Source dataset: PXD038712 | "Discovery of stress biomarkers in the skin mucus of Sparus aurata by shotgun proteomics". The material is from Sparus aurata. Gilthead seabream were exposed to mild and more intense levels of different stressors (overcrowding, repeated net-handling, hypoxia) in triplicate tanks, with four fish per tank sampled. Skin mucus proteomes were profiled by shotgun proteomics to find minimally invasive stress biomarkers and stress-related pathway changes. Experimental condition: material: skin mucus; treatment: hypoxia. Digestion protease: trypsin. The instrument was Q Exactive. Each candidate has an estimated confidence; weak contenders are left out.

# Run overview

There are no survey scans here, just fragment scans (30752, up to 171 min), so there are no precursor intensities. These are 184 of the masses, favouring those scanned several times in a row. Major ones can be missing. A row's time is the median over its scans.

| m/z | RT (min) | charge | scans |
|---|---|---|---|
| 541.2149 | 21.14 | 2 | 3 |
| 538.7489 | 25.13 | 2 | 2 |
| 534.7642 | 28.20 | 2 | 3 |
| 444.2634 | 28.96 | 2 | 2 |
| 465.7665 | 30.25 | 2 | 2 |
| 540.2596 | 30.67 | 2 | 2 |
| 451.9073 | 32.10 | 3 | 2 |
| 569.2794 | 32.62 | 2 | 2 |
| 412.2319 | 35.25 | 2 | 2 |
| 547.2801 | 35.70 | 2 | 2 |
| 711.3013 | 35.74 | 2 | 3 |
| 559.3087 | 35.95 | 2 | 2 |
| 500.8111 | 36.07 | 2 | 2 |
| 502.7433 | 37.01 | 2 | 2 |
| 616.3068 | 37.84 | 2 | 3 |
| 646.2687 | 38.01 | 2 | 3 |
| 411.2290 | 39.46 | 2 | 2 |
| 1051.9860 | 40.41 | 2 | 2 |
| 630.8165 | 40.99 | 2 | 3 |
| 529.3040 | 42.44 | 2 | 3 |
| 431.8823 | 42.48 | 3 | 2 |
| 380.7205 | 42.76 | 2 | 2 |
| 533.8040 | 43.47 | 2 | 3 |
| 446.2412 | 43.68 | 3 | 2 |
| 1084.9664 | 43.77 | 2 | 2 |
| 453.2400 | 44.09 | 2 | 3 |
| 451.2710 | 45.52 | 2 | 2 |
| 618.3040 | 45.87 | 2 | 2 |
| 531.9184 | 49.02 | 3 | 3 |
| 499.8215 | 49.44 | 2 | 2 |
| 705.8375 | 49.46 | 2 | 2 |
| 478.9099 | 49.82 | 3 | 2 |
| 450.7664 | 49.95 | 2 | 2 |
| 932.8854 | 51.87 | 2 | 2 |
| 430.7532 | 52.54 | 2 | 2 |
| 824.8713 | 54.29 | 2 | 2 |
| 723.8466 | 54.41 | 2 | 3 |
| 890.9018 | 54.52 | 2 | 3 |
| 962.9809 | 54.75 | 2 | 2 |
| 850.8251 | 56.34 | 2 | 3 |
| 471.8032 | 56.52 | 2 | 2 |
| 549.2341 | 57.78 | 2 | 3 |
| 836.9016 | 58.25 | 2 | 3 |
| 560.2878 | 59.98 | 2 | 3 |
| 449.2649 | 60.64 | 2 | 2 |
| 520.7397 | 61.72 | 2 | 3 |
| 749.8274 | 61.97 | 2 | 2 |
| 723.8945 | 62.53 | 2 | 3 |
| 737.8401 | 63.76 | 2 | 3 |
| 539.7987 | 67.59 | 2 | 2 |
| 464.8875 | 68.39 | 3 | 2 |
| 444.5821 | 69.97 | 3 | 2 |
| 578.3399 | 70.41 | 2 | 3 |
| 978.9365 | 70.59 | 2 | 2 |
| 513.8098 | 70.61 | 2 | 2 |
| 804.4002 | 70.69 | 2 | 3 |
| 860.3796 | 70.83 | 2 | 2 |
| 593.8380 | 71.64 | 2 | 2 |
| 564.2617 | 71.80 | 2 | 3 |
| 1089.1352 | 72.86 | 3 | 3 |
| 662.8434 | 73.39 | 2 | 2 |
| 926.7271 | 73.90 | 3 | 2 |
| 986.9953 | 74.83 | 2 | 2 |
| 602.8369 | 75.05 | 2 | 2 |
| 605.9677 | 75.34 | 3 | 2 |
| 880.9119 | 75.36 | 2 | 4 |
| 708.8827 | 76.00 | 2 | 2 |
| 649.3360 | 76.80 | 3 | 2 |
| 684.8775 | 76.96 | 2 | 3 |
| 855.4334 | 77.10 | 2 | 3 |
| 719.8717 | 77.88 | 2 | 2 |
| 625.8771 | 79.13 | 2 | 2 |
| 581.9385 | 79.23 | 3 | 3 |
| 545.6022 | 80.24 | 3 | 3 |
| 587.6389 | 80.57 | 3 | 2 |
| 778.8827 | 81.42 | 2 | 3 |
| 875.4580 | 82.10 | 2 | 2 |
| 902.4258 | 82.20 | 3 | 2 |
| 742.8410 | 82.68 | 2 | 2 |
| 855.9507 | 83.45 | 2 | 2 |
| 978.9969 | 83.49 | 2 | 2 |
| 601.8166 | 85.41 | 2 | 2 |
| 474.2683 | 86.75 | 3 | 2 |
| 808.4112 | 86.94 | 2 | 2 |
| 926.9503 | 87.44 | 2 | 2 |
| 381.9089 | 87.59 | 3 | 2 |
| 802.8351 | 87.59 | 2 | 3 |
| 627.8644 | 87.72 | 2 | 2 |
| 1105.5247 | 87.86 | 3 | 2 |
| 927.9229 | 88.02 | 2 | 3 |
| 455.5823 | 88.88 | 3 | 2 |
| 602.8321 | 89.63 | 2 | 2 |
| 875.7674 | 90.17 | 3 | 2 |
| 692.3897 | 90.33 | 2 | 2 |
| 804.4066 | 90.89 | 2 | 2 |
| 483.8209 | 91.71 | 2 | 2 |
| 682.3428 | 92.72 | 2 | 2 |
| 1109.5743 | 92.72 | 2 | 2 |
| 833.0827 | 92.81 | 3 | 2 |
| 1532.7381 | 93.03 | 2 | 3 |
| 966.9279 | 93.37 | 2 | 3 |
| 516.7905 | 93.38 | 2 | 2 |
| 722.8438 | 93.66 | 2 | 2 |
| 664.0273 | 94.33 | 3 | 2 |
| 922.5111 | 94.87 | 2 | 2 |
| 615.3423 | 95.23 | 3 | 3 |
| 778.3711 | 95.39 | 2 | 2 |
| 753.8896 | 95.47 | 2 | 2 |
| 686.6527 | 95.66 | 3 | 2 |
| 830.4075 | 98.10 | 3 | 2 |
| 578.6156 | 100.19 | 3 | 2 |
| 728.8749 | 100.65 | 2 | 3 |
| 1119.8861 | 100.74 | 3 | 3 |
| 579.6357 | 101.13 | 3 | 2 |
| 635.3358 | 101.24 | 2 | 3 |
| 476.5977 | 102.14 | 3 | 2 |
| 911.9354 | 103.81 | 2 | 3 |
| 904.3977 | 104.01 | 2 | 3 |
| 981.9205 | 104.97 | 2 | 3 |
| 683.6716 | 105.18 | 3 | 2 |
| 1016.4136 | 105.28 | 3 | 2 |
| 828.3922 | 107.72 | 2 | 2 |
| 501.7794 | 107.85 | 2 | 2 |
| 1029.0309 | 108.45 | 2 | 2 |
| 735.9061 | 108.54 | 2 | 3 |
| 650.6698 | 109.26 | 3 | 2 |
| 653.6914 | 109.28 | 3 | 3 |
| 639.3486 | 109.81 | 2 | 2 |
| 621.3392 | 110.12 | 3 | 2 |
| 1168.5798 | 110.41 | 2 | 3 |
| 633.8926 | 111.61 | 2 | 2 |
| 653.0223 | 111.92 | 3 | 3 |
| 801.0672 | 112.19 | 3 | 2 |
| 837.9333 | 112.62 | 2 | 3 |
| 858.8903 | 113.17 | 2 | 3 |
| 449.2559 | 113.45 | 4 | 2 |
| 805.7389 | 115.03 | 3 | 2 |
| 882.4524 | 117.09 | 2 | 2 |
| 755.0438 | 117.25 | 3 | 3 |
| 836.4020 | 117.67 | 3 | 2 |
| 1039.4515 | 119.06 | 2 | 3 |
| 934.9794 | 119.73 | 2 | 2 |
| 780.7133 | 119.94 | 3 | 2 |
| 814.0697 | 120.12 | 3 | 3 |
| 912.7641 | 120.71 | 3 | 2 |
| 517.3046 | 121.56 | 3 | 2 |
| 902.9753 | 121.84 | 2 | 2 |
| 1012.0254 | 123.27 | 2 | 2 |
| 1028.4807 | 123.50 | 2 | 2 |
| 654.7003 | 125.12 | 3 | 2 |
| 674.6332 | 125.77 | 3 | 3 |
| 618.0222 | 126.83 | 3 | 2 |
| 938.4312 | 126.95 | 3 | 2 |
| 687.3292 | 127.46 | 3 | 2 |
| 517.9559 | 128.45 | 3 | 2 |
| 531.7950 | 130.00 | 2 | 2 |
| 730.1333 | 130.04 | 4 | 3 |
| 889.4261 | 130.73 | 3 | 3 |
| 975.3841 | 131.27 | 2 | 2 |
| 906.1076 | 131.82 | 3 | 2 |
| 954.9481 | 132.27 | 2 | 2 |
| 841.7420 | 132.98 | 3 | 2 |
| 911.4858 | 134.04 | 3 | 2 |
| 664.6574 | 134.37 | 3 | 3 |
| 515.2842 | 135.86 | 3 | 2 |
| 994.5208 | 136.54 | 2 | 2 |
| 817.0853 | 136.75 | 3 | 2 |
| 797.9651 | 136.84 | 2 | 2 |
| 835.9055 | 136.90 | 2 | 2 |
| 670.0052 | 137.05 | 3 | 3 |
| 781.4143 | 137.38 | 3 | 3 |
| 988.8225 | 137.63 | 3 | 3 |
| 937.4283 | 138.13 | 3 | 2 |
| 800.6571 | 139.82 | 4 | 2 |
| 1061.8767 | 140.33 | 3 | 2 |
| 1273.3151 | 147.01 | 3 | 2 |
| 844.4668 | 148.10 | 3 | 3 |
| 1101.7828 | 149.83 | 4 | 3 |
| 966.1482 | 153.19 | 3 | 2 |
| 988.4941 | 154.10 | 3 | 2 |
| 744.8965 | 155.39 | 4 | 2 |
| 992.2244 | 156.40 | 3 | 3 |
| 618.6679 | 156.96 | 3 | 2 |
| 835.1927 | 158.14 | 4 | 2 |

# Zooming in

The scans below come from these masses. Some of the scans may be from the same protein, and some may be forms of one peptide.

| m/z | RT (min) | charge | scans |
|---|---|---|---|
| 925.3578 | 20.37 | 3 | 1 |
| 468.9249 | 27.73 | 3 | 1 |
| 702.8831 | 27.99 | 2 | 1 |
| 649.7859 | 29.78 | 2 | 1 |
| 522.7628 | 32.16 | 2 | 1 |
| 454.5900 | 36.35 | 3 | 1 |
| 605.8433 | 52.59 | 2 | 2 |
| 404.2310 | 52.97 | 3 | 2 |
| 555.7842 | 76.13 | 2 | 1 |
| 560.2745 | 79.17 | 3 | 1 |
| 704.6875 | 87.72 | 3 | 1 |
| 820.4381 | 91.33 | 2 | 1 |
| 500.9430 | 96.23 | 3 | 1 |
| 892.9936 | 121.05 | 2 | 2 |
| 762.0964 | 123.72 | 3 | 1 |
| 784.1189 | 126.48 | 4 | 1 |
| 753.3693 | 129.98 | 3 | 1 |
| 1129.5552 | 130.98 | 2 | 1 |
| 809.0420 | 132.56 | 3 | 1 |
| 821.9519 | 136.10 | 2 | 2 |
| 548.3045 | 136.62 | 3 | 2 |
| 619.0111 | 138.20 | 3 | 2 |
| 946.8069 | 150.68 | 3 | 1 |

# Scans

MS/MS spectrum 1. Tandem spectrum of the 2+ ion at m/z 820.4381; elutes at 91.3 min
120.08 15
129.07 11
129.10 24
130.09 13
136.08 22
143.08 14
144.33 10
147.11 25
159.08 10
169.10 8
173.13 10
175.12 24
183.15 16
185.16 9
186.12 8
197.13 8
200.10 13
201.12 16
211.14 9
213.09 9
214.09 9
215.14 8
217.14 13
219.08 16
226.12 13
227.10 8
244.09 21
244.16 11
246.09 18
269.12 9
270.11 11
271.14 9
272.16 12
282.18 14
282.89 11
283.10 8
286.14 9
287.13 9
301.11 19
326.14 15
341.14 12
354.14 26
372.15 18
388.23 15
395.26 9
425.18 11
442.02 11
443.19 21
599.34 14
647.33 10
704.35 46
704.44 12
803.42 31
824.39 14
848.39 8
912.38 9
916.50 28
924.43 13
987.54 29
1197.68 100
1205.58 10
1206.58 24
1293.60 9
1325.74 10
Peak labels: y1 +K 147.11, y7 647.33, y8 +G 704.35, y9 +V 803.42, y10 +L 916.50, y11 +A 987.54, y13 +PL 1197.68, y13^2 599.34, y15 +GA 1325.74, b3 +GDA 244.09, b5 +AG 372.15, b6 +A 443.19, y1-H2O 129.10, y1-NH3 130.09, b5-H2O 354.14, b6-H2O 425.18, int. AG 129.07, int. AA 143.08, int. AP 169.10, int. PL-CO 183.15, int. AAG 200.10, int. PL 211.14, int. GAP 226.12, int. AAGA 271.14, int. APL 282.18, int. EGV 286.14, int. PLAL 395.26
Candidates, best first:
* GDAAGAPLALVGSGAEGVK - very strong
Source protein: GATA zinc finger domain containing 2Ab (GATAD2A, A0A671UCR2)

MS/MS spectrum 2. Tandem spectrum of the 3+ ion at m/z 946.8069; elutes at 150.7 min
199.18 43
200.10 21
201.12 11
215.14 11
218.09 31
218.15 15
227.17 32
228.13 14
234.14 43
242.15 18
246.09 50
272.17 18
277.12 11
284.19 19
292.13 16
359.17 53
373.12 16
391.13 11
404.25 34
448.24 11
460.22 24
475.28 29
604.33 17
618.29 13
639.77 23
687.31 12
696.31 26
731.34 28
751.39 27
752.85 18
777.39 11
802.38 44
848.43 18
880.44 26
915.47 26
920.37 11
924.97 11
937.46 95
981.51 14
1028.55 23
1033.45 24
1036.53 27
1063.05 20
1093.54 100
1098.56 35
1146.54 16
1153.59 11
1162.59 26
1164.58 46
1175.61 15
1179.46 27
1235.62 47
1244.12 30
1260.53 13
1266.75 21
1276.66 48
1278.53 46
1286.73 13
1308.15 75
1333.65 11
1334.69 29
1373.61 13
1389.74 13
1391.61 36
Peak labels: y2 +SK 234.14, y4 +GI 404.25, y5 +A 475.28, y6 +E 604.33, y7 +F 751.39, y8 +E 880.44, y9 +G 937.46, y10 +V 1036.53, y11 +G 1093.54, y12 +A 1164.58, y13 +A 1235.62, y14 +V 1334.69, b2 +NM 246.09, b3 +I 359.17, b4 +T 460.22, b6 +GT 618.29, b12 1179.46, b13 +V 1278.53, b14 +L 1391.61, b7-H2O 687.31, b13-H2O 1260.53, b14-H2O 1373.61, a2 218.09, int. LI-CO 199.18, int. QA 200.10, int. IS 201.12, int. IT 215.14, int. LI 227.17, int. AGV 228.13, int. VAA 242.15, int. EF 277.12, int. IVA 284.19
Candidates, best first:
* NMITGTSQADCGVLIVAAGVGEFEAGISK - very strong
Source protein: Elongation factor 1-alpha (LOC115578801, A0A671YTW0)

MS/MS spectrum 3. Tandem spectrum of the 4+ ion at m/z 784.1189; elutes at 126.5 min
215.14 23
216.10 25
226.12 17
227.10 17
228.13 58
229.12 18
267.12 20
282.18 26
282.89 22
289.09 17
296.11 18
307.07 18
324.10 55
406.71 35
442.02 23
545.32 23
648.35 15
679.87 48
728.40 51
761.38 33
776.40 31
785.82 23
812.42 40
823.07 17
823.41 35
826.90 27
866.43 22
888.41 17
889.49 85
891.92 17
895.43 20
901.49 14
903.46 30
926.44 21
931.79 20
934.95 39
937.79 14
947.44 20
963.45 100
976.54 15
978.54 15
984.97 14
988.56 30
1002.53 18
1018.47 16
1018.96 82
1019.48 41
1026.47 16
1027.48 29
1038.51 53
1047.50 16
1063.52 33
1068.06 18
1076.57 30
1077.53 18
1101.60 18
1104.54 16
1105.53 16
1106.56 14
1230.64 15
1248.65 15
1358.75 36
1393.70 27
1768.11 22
Peak labels: y5 648.35, y6 +Q 776.40, y7 +I 889.49, y8 +V 988.56, y14^2 866.43, y15^2 +H 934.95, y18^2 +ASV 1063.52, y22^3 823.07, b2 +YC[+57.0215] 324.10, y15-NH3^2 926.44, y17-NH3^2 1019.48, a2 296.11, y22^3+i 823.41
Candidates, best first:
* YC[+57.0215]QSQGGNLASVHSFDEQHVIQTMIQR - strong
Source protein: Galactose-specific lectin nattectin-like (LOC115589123, A0A671TNX0)

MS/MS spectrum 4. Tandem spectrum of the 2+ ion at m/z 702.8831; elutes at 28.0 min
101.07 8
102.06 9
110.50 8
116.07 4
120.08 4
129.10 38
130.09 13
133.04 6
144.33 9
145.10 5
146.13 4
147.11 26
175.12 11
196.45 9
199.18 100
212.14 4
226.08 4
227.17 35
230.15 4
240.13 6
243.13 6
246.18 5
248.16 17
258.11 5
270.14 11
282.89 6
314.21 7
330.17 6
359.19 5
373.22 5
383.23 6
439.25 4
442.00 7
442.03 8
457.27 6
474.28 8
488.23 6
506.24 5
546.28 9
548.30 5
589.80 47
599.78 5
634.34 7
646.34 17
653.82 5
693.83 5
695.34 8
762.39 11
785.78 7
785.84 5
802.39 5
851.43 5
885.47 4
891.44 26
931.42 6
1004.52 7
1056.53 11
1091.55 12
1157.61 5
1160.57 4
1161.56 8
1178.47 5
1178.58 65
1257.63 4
Peak labels: y1 +K 147.11, y2 +T 248.16, y4 +EE 506.24, y5 +K 634.34, y6 +Q 762.39, y7 +E 891.44, y8 +L 1004.52, y9 +S 1091.55, y9^2 546.28, y10 +S 1178.58, y10^2 589.80, y11^2 +I 646.34, b2 +II 227.17, b3 +S 314.21, b10 1157.61, y1-H2O 129.10, y1-NH3 130.09, y2-H2O 230.15, y3-H2O 359.19, y4-H2O 488.23, y10-H2O 1160.57, y10-NH3 1161.56, b4-H2O 383.23, a2 199.18, int. LE 243.13, int. EQ 258.11, int. SLE 330.17, imm. Q 101.07, imm. E 102.06
Candidates, best first:
* IISSLEQKEETK - very strong
Source protein: 14-3-3 protein epsilon (LOC115593449, A0A671W001)

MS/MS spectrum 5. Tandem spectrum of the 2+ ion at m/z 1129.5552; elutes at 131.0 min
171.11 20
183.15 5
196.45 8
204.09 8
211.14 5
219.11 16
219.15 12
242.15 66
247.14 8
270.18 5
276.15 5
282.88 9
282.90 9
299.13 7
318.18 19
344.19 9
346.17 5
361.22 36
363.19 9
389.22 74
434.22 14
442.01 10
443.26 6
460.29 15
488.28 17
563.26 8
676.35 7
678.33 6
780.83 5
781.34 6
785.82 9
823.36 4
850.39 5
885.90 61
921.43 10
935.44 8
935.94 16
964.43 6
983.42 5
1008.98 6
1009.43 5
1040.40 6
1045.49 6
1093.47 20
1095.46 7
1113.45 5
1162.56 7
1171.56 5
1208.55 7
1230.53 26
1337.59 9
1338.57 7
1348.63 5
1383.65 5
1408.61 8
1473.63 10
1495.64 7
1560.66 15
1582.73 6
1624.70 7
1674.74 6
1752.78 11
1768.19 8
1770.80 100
Peak labels: y2 +EK 276.15, y3 +S 363.19, y4 +A 434.22, y5 +E 563.26, y6 +L 676.35, y8 +NM 921.43, y10 +GD 1093.47, y11 +H 1230.53, y13 +GW 1473.63, y14 +S 1560.66, y14^2 780.83, y16 +PI 1770.80, y16^2 885.90, y17^2 +V 935.44, y18^2 +F 1008.98, b2 +AV 171.11, b3 +A 242.15, b4 +F 389.22, b5 +V 488.28, b15 1582.73, y16-H2O 1752.78, a4 361.22, a5 460.29, int. PI-CO 183.15, int. PI 211.14, int. AF 219.11, int. FV-CO 219.15, int. FV 247.14, int. VAF 318.18, int. FVP 344.19, int. PISGWH 678.33, y14^2+i 781.34, y17^2+i 935.94
Candidates, best first:
* AVAFVPISGWHGDNMLEASEK - strong
Source protein: Elongation factor 1-alpha (LOC115578801, A0A671YTW0)

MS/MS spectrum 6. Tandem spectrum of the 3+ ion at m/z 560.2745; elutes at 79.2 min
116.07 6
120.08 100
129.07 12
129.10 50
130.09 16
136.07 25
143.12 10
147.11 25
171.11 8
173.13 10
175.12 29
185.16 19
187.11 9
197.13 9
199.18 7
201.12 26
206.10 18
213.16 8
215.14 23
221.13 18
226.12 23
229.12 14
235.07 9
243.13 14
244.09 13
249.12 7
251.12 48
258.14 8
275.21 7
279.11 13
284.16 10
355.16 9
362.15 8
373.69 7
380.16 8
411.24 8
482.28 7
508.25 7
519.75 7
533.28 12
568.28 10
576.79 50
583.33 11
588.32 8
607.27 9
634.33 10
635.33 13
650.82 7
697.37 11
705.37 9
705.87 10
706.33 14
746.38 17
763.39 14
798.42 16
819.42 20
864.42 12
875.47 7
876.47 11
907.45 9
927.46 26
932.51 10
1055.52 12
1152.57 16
Peak labels: y1 +R 175.12, y3 +HV 411.24, y4 +A 482.28, y5 +T 583.33, y6 +N 697.37, y7 +T 798.42, y8 +E 927.46, y9 +Q 1055.52, y10 +P 1152.57, y10^2 576.79, b2 +MF 279.11, b3 +T 380.16, y9-NH3^2 519.75, y10-NH3^2 568.28, b3-H2O 362.15, a2 251.12, int. PQE 355.16, imm. F 120.08
Candidates, best first:
* MFTFPQETNTAHVR - very strong
Source protein: Pentraxin family member (A0A671TPJ8)

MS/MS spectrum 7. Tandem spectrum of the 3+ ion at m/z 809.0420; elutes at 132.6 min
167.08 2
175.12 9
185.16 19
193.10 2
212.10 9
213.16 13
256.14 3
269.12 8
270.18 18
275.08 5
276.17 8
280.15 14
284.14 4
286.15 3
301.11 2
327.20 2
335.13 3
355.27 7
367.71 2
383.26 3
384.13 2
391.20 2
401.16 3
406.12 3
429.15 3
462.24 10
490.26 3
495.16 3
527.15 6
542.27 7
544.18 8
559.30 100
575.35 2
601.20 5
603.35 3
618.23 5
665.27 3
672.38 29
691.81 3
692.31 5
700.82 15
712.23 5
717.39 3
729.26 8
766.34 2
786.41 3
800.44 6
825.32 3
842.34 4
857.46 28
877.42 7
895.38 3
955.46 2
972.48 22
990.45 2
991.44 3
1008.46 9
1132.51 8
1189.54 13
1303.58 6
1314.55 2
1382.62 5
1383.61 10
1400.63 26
Peak labels: none
Candidates, best first: unidentified

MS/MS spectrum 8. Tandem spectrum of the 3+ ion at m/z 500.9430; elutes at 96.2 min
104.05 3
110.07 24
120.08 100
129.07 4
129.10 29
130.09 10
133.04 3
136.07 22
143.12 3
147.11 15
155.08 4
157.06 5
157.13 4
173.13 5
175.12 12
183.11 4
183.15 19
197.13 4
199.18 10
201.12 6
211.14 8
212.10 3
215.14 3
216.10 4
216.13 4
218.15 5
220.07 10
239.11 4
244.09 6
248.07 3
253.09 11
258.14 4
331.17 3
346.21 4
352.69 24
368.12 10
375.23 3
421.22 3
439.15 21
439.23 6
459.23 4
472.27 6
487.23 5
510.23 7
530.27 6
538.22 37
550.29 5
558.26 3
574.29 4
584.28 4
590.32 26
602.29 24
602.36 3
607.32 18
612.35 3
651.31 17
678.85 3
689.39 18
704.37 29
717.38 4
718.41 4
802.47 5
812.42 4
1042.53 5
Peak labels: y1 +R 175.12, y3 +SL 375.23, y5 +SQ 590.32, y6 +V 689.39, y7 +L 802.47, b2 +HT 239.11, b4 +SL 439.23, b5 +Y 602.29, b7 +PL 812.42, b11^2 607.32, b4-H2O 421.22, b5-H2O 584.28, a5 574.29, imm. H 110.07, imm. Y 136.07
Candidates, best first:
* HTSLYPLVSQSLR - very strong
Source protein: peptidylprolyl isomerase (AIP, A0A671X2U0)

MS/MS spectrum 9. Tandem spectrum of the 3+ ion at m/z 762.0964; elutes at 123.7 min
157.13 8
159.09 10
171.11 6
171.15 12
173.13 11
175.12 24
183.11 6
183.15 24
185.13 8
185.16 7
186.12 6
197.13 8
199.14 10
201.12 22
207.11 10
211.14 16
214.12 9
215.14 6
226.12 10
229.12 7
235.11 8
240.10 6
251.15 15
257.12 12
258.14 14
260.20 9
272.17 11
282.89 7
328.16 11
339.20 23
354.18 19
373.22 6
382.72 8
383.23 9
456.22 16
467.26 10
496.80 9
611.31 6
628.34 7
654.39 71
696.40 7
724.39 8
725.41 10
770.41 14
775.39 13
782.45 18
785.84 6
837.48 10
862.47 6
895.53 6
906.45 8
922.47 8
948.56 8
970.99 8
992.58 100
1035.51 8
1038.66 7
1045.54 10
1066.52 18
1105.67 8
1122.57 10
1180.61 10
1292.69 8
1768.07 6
Peak labels: y1 +R 175.12, y2 +P 272.17, y3 +T 373.22, y6 +PAL 654.39, y7 +Q 782.45, y8 +I 895.53, y9 +P 992.58, y9^2 496.80, y10 +L 1105.67, b3 +AGQ 257.12, b4 +A 328.16, b5 +Q 456.22, b9 922.47, b11 +SG 1066.52, b13 +IL 1292.69, y7-H2O^2 382.72, b3-NH3 240.10, int. AL-CO 157.13, int. GI 171.11, int. IS-CO 173.13, int. IS-H2O 183.11, int. LP-CO 183.15, int. AL 185.13, int. LT-H2O 197.13, int. IS 201.12, int. LP 211.14, int. LT 215.14, int. QP 226.12, int. ISG 258.14, int. PIQ 339.20, int. QPQ 354.18, int. PALT 383.23, int. PQQI 467.26, int. PQQISG 611.31
Candidates, best first:
* AGQAQPQQISGILPIQPALTPR - very strong
Source protein: non-specific serine/threonine protein kinase (AAK1, A0A671UEF0)

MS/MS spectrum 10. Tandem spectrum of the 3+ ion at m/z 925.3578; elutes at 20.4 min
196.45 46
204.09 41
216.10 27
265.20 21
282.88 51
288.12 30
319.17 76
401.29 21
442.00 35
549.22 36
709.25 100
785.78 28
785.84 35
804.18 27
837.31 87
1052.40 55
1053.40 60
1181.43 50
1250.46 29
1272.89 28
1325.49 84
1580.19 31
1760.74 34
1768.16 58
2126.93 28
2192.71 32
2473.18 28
Peak labels: y3 +SGR 319.17, y5 +DD 549.22, y6 +C[+57.0215] 709.25, y7 +Q 837.31, y9 +SQ 1052.40, y10 +E 1181.43, y12 +GS 1325.49, b3 +ATD 288.12, b11 1250.46, int. SQ 216.10, y9+i 1053.40
Candidates, best first:
* ATDAC[+57.0215]KPC[+57.0215]AC[+57.0215]DAQGSESQQC[+57.0215]DDSGR - strong
Source protein: Laminin subunit gamma 2 (LAMC2, A0A671U0W1)

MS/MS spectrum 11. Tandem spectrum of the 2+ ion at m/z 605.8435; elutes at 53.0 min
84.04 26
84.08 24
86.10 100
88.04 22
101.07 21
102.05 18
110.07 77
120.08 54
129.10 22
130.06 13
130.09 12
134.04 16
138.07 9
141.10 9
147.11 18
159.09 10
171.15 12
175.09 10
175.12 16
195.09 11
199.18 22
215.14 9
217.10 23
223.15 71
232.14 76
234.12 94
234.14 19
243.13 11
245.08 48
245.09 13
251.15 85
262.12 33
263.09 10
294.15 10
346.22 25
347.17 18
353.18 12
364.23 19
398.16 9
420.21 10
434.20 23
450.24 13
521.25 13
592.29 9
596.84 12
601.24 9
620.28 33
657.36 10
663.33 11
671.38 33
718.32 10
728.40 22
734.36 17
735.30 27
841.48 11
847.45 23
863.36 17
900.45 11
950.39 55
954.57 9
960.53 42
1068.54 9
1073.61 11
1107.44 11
Peak labels: y1 +K 147.11, y2 +S 234.14, y4 +GE 420.21, y5 +T 521.25, y6 +A 592.29, y7 +A 663.33, y8 +A 734.36, y9 +L 847.45, y10 +I 960.53, y11 +L 1073.61, b2 +HL 251.15, b3 +I 364.23, y1-H2O 129.10, y1-NH3 130.09, b3-H2O 346.22, a2 223.15, p-H2O^2 596.84, imm. E-H2O 84.04, imm. K-NH3 84.08, imm. L/I 86.10, imm. E 102.05, imm. H 110.07
Candidates, best first:
* HLILAAATGESK - very strong
Source protein: 14-3-3 protein epsilon (LOC115593449, A0A671W001)

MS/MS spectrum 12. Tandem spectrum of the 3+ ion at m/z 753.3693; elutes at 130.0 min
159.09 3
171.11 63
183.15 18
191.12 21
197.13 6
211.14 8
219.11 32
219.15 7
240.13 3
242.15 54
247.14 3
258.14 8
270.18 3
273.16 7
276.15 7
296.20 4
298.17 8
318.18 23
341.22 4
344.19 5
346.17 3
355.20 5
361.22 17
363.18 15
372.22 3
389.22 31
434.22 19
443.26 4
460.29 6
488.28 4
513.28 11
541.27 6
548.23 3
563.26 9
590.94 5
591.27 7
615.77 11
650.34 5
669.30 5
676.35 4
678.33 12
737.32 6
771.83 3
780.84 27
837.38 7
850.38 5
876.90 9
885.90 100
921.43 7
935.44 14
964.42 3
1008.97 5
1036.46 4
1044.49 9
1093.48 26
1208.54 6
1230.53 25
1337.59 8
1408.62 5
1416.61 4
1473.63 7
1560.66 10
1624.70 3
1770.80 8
Same neutral mass as scan 5, in a different charge state. The peaks in common include that scan's y11, y13, y14, y14^2, y16, y16^2, y17^2 and y18^2.
Peak labels: y2 +EK 276.15, y3 +S 363.18, y4 +A 434.22, y5 +E 563.26, y6 +L 676.35, y8 +NM 921.43, y9 +D 1036.46, y10 +G 1093.48, y11 +H 1230.53, y11^2 615.77, y12 +W 1416.61, y13 +G 1473.63, y13^2 737.32, y14 +S 1560.66, y14^2 780.84, y15^2 +I 837.38, y16 +P 1770.80, y16^2 885.90, y17^2 +V 935.44, y18^2 +F 1008.97, y19^2 +A 1044.49, b2 +AV 171.11, b3 +A 242.15, b4 +F 389.22, b5 +V 488.28, y2-H2O 258.14, y14-H2O^2 771.83, y16-H2O^2 876.90, a4 361.22, a5 460.29, int. PI-CO 183.15, int. AF-CO 191.12, int. VP 197.13, int. PI 211.14, int. AF 219.11, int. FV-CO 219.15, int. FV 247.14, int. PIS 298.17, int. VAF 318.18, int. FVP 344.19, int. PISG 355.20, int. PISGW 541.27, int. PISGWH 678.33, imm. W 159.09
Candidates, best first:
* AVAFVPISGWHGDNMLEASEK - very strong
Source protein: Elongation factor 1-alpha (LOC115578801, A0A671YTW0)

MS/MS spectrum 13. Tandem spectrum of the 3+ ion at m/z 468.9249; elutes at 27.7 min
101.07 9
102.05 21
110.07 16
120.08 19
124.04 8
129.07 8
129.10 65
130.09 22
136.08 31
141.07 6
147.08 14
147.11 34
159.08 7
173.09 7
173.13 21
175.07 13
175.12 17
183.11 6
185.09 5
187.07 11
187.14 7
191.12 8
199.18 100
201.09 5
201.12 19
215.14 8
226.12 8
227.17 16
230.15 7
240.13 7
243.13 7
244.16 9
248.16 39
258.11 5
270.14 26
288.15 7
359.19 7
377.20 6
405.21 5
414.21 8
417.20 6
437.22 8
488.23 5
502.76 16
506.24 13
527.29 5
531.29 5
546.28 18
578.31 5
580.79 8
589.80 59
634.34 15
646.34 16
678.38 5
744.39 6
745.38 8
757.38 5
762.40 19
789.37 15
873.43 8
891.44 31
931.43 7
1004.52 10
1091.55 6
The same neutral mass as scan 4, at another charge and at about the same time. Recurring here: that scan's y5, y6, y7, y8, y9, y9^2, y10^2 and y11^2.
Peak labels: y1 +K 147.11, y2 +T 248.16, y3 +E 377.20, y4 +E 506.24, y5 +K 634.34, y6 +Q 762.40, y7 +E 891.44, y8 +L 1004.52, y8^2 502.76, y9 +S 1091.55, y9^2 546.28, y10^2 +S 589.80, y11^2 +I 646.34, b2 +II 227.17, y1-H2O 129.10, y1-NH3 130.09, y2-H2O 230.15, y3-H2O 359.19, y4-H2O 488.23, y6-H2O 744.39, y6-NH3 745.38, y7-H2O 873.43, y7-H2O^2 437.22, y10-H2O^2 580.79, a2 199.18, int. SS-CO 147.08, int. IS-CO 173.13, int. SS 175.07, int. IS-H2O 183.11, int. IS 201.12, int. LE-CO 215.14, int. LE 243.13, int. EQ 258.11, int. ISS-H2O 270.14, int. ISS 288.15, int. SSLE 417.20, imm. Q 101.07, imm. E 102.05
Candidates, best first:
* IISSLEQKEETK - very strong
Source protein: 14-3-3 protein epsilon (LOC115593449, A0A671W001)

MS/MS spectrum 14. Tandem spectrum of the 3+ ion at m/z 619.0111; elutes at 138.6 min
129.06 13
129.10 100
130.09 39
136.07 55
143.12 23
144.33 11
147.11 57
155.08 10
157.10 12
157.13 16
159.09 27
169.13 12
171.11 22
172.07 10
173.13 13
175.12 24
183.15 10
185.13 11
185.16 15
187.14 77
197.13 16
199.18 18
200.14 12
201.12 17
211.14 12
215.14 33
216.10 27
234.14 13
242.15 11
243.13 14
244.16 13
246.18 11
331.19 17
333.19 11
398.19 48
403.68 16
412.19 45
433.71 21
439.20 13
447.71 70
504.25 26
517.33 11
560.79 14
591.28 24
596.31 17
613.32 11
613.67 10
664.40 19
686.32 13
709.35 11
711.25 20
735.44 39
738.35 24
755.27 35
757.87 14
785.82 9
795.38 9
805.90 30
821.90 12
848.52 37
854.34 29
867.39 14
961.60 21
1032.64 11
Peak labels: y1 +K 147.11, y2 +V 246.18, y5 +TLG 517.33, y6 +F 664.40, y7 +A 735.44, y8 +L 848.52, y9 +L 961.60, y10 +A 1032.64, b2 +NG 172.07, b6 686.32, b7^2 +H 412.19, b8^2 +A 447.71, b9^2 +L 504.25, b10^2 +L 560.79, b11^2 +A 596.31, y1-H2O 129.10, y1-NH3 130.09, b7-NH3^2 403.68, b8-NH3^2 439.20
Candidates, best first:
* NGQTREHALLAFTLGVK - very strong
Source protein: Elongation factor 1-alpha (LOC115578801, A0A671YTW0)

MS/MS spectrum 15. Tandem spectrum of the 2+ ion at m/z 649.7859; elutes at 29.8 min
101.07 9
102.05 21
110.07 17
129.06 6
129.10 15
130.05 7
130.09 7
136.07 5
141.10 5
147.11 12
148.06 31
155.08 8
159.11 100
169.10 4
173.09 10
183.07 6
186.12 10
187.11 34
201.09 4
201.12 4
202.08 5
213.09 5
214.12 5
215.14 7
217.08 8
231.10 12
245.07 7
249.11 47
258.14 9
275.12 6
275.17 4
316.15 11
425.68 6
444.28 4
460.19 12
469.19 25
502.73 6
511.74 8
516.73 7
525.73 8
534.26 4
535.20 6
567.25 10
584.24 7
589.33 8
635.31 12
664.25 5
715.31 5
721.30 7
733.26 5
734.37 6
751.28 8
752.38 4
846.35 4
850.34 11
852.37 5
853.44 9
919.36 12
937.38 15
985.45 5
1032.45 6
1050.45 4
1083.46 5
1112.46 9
Peak labels: y1 +E 148.06, y2 +T 249.11, y6 715.31, y7 +H 852.37, y9 +EM 1112.46, b2 +SV 187.11, b3 +E 316.15, b5 +MH 584.24, b6 +H 721.30, b7 +E 850.34, b7^2 425.68, b8 +S 937.38, b8^2 469.19, b9 +L 1050.45, b9^2 525.73, y1-H2O 130.05, y2-H2O 231.10, b2-H2O 169.10, b8-H2O 919.36, b8-H2O^2 460.19, b9-H2O 1032.45, b9-H2O^2 516.73, b10-H2O^2 567.25, a2 159.11, int. SL 201.12, int. LT 215.14, int. ES 217.08, int. HH 275.12, int. EMHH 535.20, imm. E 102.05, imm. H 110.07
Candidates, best first:
* SVEMHHESLTE - very strong
Source protein: Elongation factor 1-alpha (LOC115578801, A0A671YTW0)

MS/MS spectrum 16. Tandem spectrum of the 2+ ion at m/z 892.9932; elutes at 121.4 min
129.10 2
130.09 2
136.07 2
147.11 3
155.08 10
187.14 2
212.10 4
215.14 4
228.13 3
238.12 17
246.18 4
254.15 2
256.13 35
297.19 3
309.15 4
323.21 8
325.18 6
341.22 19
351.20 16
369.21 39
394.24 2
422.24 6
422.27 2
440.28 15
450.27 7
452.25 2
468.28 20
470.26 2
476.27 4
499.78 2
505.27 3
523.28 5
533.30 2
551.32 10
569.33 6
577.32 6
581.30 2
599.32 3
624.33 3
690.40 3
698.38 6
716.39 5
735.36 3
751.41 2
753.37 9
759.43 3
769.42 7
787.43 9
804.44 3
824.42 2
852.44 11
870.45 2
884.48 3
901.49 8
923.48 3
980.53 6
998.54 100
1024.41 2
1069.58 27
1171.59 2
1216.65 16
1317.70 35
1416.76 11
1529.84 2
Peak labels: y1 +K 147.11, y2 +V 246.18, y4 +TE 476.27, y5 +T 577.32, y6 +L 690.40, y7 +N 804.44, y8 +P 901.49, y9 +P 998.54, y9^2 499.78, y10 +A 1069.58, y11 +F 1216.65, y12 +T 1317.70, y13 +V 1416.76, y14 +L 1529.84, b2 +PG 155.08, b3 +T 256.13, b4 +L 369.21, b5 +V 468.28, b6 +T 569.33, b7 +F 716.39, b8 +A 787.43, b9 +P 884.48, y1-H2O 129.10, y1-NH3 130.09, y9-H2O 980.53, b3-H2O 238.12, b4-H2O 351.20, b5-H2O 450.27, b6-H2O 551.32, b7-H2O 698.38, b8-H2O 769.42, a3 228.13, a4 341.22, a5 440.28, a8 759.43, int. TL-CO 187.14, int. PN 212.10, int. TL 215.14, int. PPN 309.15, int. PNL 325.18, int. PPNL 422.24, int. PPNLT 523.28, int. PPNLTT 624.33
Candidates, best first:
* PGTLVTFAPPNLTTEVK - very strong
Source protein: Elongation factor 1-alpha (LOC115578801, A0A671YTW0)

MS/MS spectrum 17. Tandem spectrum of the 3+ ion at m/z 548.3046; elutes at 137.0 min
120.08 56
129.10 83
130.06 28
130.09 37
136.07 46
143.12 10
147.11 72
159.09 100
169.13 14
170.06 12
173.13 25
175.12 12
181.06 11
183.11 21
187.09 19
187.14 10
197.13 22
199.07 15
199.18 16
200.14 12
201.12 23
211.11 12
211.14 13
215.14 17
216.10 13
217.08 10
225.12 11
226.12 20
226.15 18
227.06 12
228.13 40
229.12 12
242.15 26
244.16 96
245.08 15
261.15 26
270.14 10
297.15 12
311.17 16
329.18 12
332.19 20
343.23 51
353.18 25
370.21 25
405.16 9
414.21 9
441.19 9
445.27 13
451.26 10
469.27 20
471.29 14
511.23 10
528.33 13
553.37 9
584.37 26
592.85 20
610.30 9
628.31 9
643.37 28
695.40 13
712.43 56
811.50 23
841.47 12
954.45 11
Peak labels: y1 +K 147.11, y2 +P 244.16, y3 +V 343.23, y4 +Q 471.29, y5 +L 584.37, y6 +Q 712.43, y7 +V 811.50, b2 +LN 228.13, b3 +T 329.18, y1-H2O 129.10, y1-NH3 130.09, y2-H2O 226.15, y6-NH3 695.40, b2-NH3 211.11, b3-H2O 311.17, b6-H2O 628.31, a2 200.14, int. QLQ 370.21, int. SMW 405.16, int. WVQ 414.21, int. VQLQ 469.27, imm. W 159.09
Candidates, best first:
* LNTVSMWVQLQVPK - very strong
Source protein: Proteasome activator complex subunit 1 (PSME1, A0A671VJZ2)

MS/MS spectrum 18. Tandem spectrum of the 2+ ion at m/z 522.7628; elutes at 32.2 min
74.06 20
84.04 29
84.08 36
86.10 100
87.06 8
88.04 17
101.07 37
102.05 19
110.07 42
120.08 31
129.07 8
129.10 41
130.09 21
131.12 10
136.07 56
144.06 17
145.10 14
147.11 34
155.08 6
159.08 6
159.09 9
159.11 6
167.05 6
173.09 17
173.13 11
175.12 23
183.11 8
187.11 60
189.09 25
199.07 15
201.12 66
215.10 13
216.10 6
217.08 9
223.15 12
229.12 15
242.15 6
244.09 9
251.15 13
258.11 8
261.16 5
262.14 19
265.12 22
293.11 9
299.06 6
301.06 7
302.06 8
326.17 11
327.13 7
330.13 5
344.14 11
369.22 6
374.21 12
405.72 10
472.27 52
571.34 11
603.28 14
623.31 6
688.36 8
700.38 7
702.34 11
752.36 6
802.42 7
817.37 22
Peak labels: y1 +K 147.11, y2 +D 262.14, y4 +PL 472.27, y5 +V 571.34, y6 +E 700.38, b2 +DT 217.08, y1-H2O 129.10, y1-NH3 130.09, y7-H2O^2 405.72, b2-H2O 199.07, b3-H2O 327.13, a1 88.04, a2 189.09, int. EVP 326.17, imm. T 74.06, imm. E-H2O 84.04, imm. K-NH3 84.08, imm. L/I 86.10, imm. Q 101.07, imm. E 102.05
Candidates, best first:
* DTQEVPLDK - very strong
Source protein: YTH domain-containing family protein (YTHDF2, A0A671V9X3)

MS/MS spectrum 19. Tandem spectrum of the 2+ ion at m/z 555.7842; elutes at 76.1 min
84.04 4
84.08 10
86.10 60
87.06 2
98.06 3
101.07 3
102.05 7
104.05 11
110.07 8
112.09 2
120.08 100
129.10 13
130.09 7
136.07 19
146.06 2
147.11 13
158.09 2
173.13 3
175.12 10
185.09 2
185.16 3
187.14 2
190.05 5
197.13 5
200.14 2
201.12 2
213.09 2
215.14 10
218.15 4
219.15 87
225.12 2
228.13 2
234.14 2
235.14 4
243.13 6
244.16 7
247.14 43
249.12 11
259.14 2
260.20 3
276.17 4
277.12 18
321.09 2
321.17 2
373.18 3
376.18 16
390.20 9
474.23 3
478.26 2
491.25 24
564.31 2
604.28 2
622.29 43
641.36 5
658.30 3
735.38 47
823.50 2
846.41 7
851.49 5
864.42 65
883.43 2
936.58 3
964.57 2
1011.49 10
Peak labels: y1 +R 175.12, y2 +T 276.17, y3 +N 390.20, y4 +T 491.25, y5 +M 622.29, y6 +L 735.38, y7 +E 864.42, y8 +F 1011.49, b2 +VF 247.14, b3 +E 376.18, y1-NH3 158.09, y2-NH3 259.14, y3-NH3 373.18, y4-NH3 474.23, y5-H2O 604.28, y7-H2O 846.41, a2 219.15, int. EL-CO 215.14, int. EL-H2O 225.12, int. EL 243.13, int. FE-CO 249.12, int. FE 277.12, imm. E-H2O 84.04, imm. L/I 86.10, imm. N 87.06, imm. E 102.05, imm. M 104.05, imm. R-NH3 112.09, imm. F 120.08
Candidates, best first:
* VFELMTNTR - very strong
Source protein: Proteasome activator complex subunit 1 (PSME1, A0A671VJZ2)

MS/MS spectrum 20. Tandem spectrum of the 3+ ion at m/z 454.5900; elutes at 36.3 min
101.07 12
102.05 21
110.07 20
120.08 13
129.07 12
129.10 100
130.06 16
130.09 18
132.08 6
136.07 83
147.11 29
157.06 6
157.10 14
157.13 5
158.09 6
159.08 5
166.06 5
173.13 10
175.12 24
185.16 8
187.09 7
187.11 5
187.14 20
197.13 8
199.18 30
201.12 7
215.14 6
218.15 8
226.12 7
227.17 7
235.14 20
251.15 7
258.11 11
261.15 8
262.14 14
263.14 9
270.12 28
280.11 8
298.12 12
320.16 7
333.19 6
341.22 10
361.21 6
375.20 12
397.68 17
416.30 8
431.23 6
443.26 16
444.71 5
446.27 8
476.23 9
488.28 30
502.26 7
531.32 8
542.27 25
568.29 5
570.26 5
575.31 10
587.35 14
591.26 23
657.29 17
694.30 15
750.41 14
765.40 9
Peak labels: y1 +K 147.11, y2 +A 218.15, y4 +PQ 443.26, y7 +ANH 765.40, y11^2 568.29, b2 +II 227.17, y1-H2O 129.10, y1-NH3 130.09, y2-NH3 201.12, y8-NH3^2 431.23, a2 199.18, imm. Q 101.07, imm. E 102.05, imm. H 110.07
Candidates, best first:
* IIAGELANHPQAK - strong
Source protein: Sec1 family domain containing 2 (SCFD2, A0A671YBJ3)

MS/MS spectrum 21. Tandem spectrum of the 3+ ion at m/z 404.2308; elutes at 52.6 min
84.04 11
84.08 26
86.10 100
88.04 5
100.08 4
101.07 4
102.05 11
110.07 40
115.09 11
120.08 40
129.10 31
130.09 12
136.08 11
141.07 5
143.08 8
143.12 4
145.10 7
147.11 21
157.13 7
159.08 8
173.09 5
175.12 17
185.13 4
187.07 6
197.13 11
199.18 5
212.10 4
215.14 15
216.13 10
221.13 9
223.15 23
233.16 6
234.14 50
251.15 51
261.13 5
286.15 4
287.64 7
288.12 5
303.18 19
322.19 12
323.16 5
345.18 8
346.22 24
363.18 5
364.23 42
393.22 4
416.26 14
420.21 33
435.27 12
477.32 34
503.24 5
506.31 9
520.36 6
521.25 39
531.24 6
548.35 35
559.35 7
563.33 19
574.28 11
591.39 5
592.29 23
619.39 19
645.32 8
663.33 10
Same neutral mass as scan 11, at another charge and at about the same time. Shared peaks include scan 11's b2, b3, y1, y2, y4, y5, y6 and y7.
Peak labels: y1 +K 147.11, y2 +S 234.14, y3 +E 363.18, y4 +G 420.21, y5 +T 521.25, y5^2 261.13, y6 +A 592.29, y7 +A 663.33, b2 +HL 251.15, b3 +I 364.23, b4 +L 477.32, b5 +A 548.35, b6 +A 619.39, y1-H2O 129.10, y1-NH3 130.09, y2-H2O 216.13, y3-H2O 345.18, y3-H2O^2 173.09, y5-H2O 503.24, y6-H2O 574.28, y6-H2O^2 287.64, y7-H2O 645.32, y7-H2O^2 323.16, b3-H2O 346.22, a2 223.15, a5 520.36, a6 591.39, int. AA-CO 115.09, int. TG-H2O 141.07, int. AA 143.08, int. LA-CO 157.13, int. TG 159.08, int. LA 185.13, int. GE 187.07, int. TGE 288.12, imm. E-H2O 84.04, imm. K-NH3 84.08, imm. L/I 86.10, imm. E 102.05, imm. H 110.07
Candidates, best first:
* HLILAAATGESK - very strong
Source protein: 14-3-3 protein epsilon (LOC115593449, A0A671W001)

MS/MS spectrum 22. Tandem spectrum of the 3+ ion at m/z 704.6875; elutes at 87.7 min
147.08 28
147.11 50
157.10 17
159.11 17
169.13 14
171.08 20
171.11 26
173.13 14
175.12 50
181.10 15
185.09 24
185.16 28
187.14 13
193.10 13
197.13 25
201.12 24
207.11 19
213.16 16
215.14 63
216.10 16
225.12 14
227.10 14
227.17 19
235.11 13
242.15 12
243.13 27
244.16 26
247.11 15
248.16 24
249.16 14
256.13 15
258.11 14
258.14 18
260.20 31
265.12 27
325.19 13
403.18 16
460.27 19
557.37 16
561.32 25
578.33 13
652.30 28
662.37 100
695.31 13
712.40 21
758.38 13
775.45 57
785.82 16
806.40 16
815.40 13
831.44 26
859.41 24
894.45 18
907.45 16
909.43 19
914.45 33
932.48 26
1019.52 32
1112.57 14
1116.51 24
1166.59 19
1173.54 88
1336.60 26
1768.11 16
Peak labels: none
Candidates, best first: unidentified
Some peaks fit a peptide that may have been co-isolated: IVDRIDSDSDGYITTAELK, charge 3, m/z 704.35; its peaks: y1 147.11, b2 213.16, y2 260.20, y4 460.27, y5 561.32, y6 662.37, b6 712.40, y7 775.45, b10 1116.51, b11 1173.54, b12 1336.60

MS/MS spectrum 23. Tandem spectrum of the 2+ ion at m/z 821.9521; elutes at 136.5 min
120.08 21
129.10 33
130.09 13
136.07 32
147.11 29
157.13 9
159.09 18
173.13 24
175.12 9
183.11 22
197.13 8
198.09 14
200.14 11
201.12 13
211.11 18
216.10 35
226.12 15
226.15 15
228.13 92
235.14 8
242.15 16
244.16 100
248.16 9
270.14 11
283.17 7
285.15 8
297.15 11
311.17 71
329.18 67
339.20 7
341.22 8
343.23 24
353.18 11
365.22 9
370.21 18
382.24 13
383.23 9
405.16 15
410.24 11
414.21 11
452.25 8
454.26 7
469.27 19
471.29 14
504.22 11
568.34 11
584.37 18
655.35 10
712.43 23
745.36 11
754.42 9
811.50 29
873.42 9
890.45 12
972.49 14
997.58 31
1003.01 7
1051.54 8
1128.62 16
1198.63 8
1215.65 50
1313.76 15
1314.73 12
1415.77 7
Same neutral mass as scan 17, in a different charge state. The peaks in common include that scan's b3, y1, y2, y3, y4, y5, y6 and y7.
Peak labels: y1 +K 147.11, y2 +P 244.16, y3 +V 343.23, y4 +Q 471.29, y5 +L 584.37, y6 +Q 712.43, y7 +V 811.50, y8 +W 997.58, y9 +M 1128.62, y10 +S 1215.65, y11 +V 1314.73, y12 +T 1415.77, b2 +LN 228.13, b3 +T 329.18, y1-H2O 129.10, y1-NH3 130.09, y2-H2O 226.15, y4-NH3 454.26, y10-NH3 1198.63, b2-NH3 211.11, b3-H2O 311.17, b4-H2O 410.24, a2 200.14, int. TV-CO 173.13, int. TV-H2O 183.11, int. VP 197.13, int. NT-H2O 198.09, int. TV 201.12, int. NT 216.10, int. QL 242.15, int. VQL 341.22, int. QLQ 370.21, int. SMW 405.16, int. WVQ 414.21, int. VQLQ 469.27, int. VSMW 504.22, imm. W 159.09
Candidates, best first:
* LNTVSMWVQLQVPK - very strong
Source protein: Proteasome activator complex subunit 1 (PSME1, A0A671VJZ2)

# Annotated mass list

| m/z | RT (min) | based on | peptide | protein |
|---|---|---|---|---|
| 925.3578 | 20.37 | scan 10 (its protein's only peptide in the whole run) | ATDAC[+57.0215]KPC[+57.0215]AC[+57.0215]DAQGSESQQC[+57.0215]DDSGR | LAMC2 (rests on one peptide) |
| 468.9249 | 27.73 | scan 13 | IISSLEQKEETK | 14-3-3 protein epsilon (A0A671W001) |
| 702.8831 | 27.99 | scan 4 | IISSLEQKEETK | 14-3-3 protein epsilon (A0A671W001) |
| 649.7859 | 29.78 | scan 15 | SVEMHHESLTE | Elongation factor 1-alpha (A0A671YTW0) |
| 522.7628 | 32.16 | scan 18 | DTQEVPLDK | YTHDF2 |
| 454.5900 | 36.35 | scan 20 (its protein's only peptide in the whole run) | IIAGELANHPQAK | SCFD2 (rests on one peptide) |
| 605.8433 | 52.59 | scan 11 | HLILAAATGESK | 14-3-3 protein epsilon (A0A671W001) |
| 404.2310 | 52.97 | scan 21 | HLILAAATGESK | 14-3-3 protein epsilon (A0A671W001) |
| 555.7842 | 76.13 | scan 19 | VFELMTNTR | PSME1 |
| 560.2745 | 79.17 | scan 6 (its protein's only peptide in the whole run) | MFTFPQETNTAHVR | Pentraxin family member (A0A671TPJ8) (rests on one peptide) |
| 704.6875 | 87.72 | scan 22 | unlabelled | - |
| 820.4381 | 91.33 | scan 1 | GDAAGAPLALVGSGAEGVK | GATAD2A |
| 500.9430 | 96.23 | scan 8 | HTSLYPLVSQSLR | AIP |
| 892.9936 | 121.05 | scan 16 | PGTLVTFAPPNLTTEVK | Elongation factor 1-alpha (A0A671YTW0) |
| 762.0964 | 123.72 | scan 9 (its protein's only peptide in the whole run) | AGQAQPQQISGILPIQPALTPR | AAK1 (rests on one peptide) |
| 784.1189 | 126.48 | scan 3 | YC[+57.0215]QSQGGNLASVHSFDEQHVIQTMIQR | Galactose-specific lectin nattectin-like (A0A671TNX0) |
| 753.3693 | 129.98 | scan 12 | AVAFVPISGWHGDNMLEASEK | Elongation factor 1-alpha (A0A671YTW0) |
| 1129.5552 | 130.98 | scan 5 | AVAFVPISGWHGDNMLEASEK | Elongation factor 1-alpha (A0A671YTW0) |
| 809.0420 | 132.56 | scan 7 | unlabelled | - |
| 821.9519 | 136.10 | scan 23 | LNTVSMWVQLQVPK | PSME1 |
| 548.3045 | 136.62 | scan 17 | LNTVSMWVQLQVPK | PSME1 |
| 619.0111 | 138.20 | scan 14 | NGQTREHALLAFTLGVK | Elongation factor 1-alpha (A0A671YTW0) |
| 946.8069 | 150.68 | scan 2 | NMITGTSQADCGVLIVAAGVGEFEAGISK | Elongation factor 1-alpha (A0A671YTW0) |

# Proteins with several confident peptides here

- Scans 2, 5, 12, 14, 15 and 16: 5 peptides of Elongation factor 1-alpha (LOC115578801, A0A671YTW0). These scans cover residues 101-146, 187-207 and 274-301 of its 462 residues.
- Scans 4, 11, 13 and 21: 2 peptides of 14-3-3 protein epsilon (LOC115593449, A0A671W001). These scans cover residues 62-73 and 108-119 of its 256 residues.
- Scans 17, 19 and 23: 2 peptides of Proteasome activator complex subunit 1 (PSME1, A0A671VJZ2). These scans cover residues 129-142 and 157-165 of its 250 residues.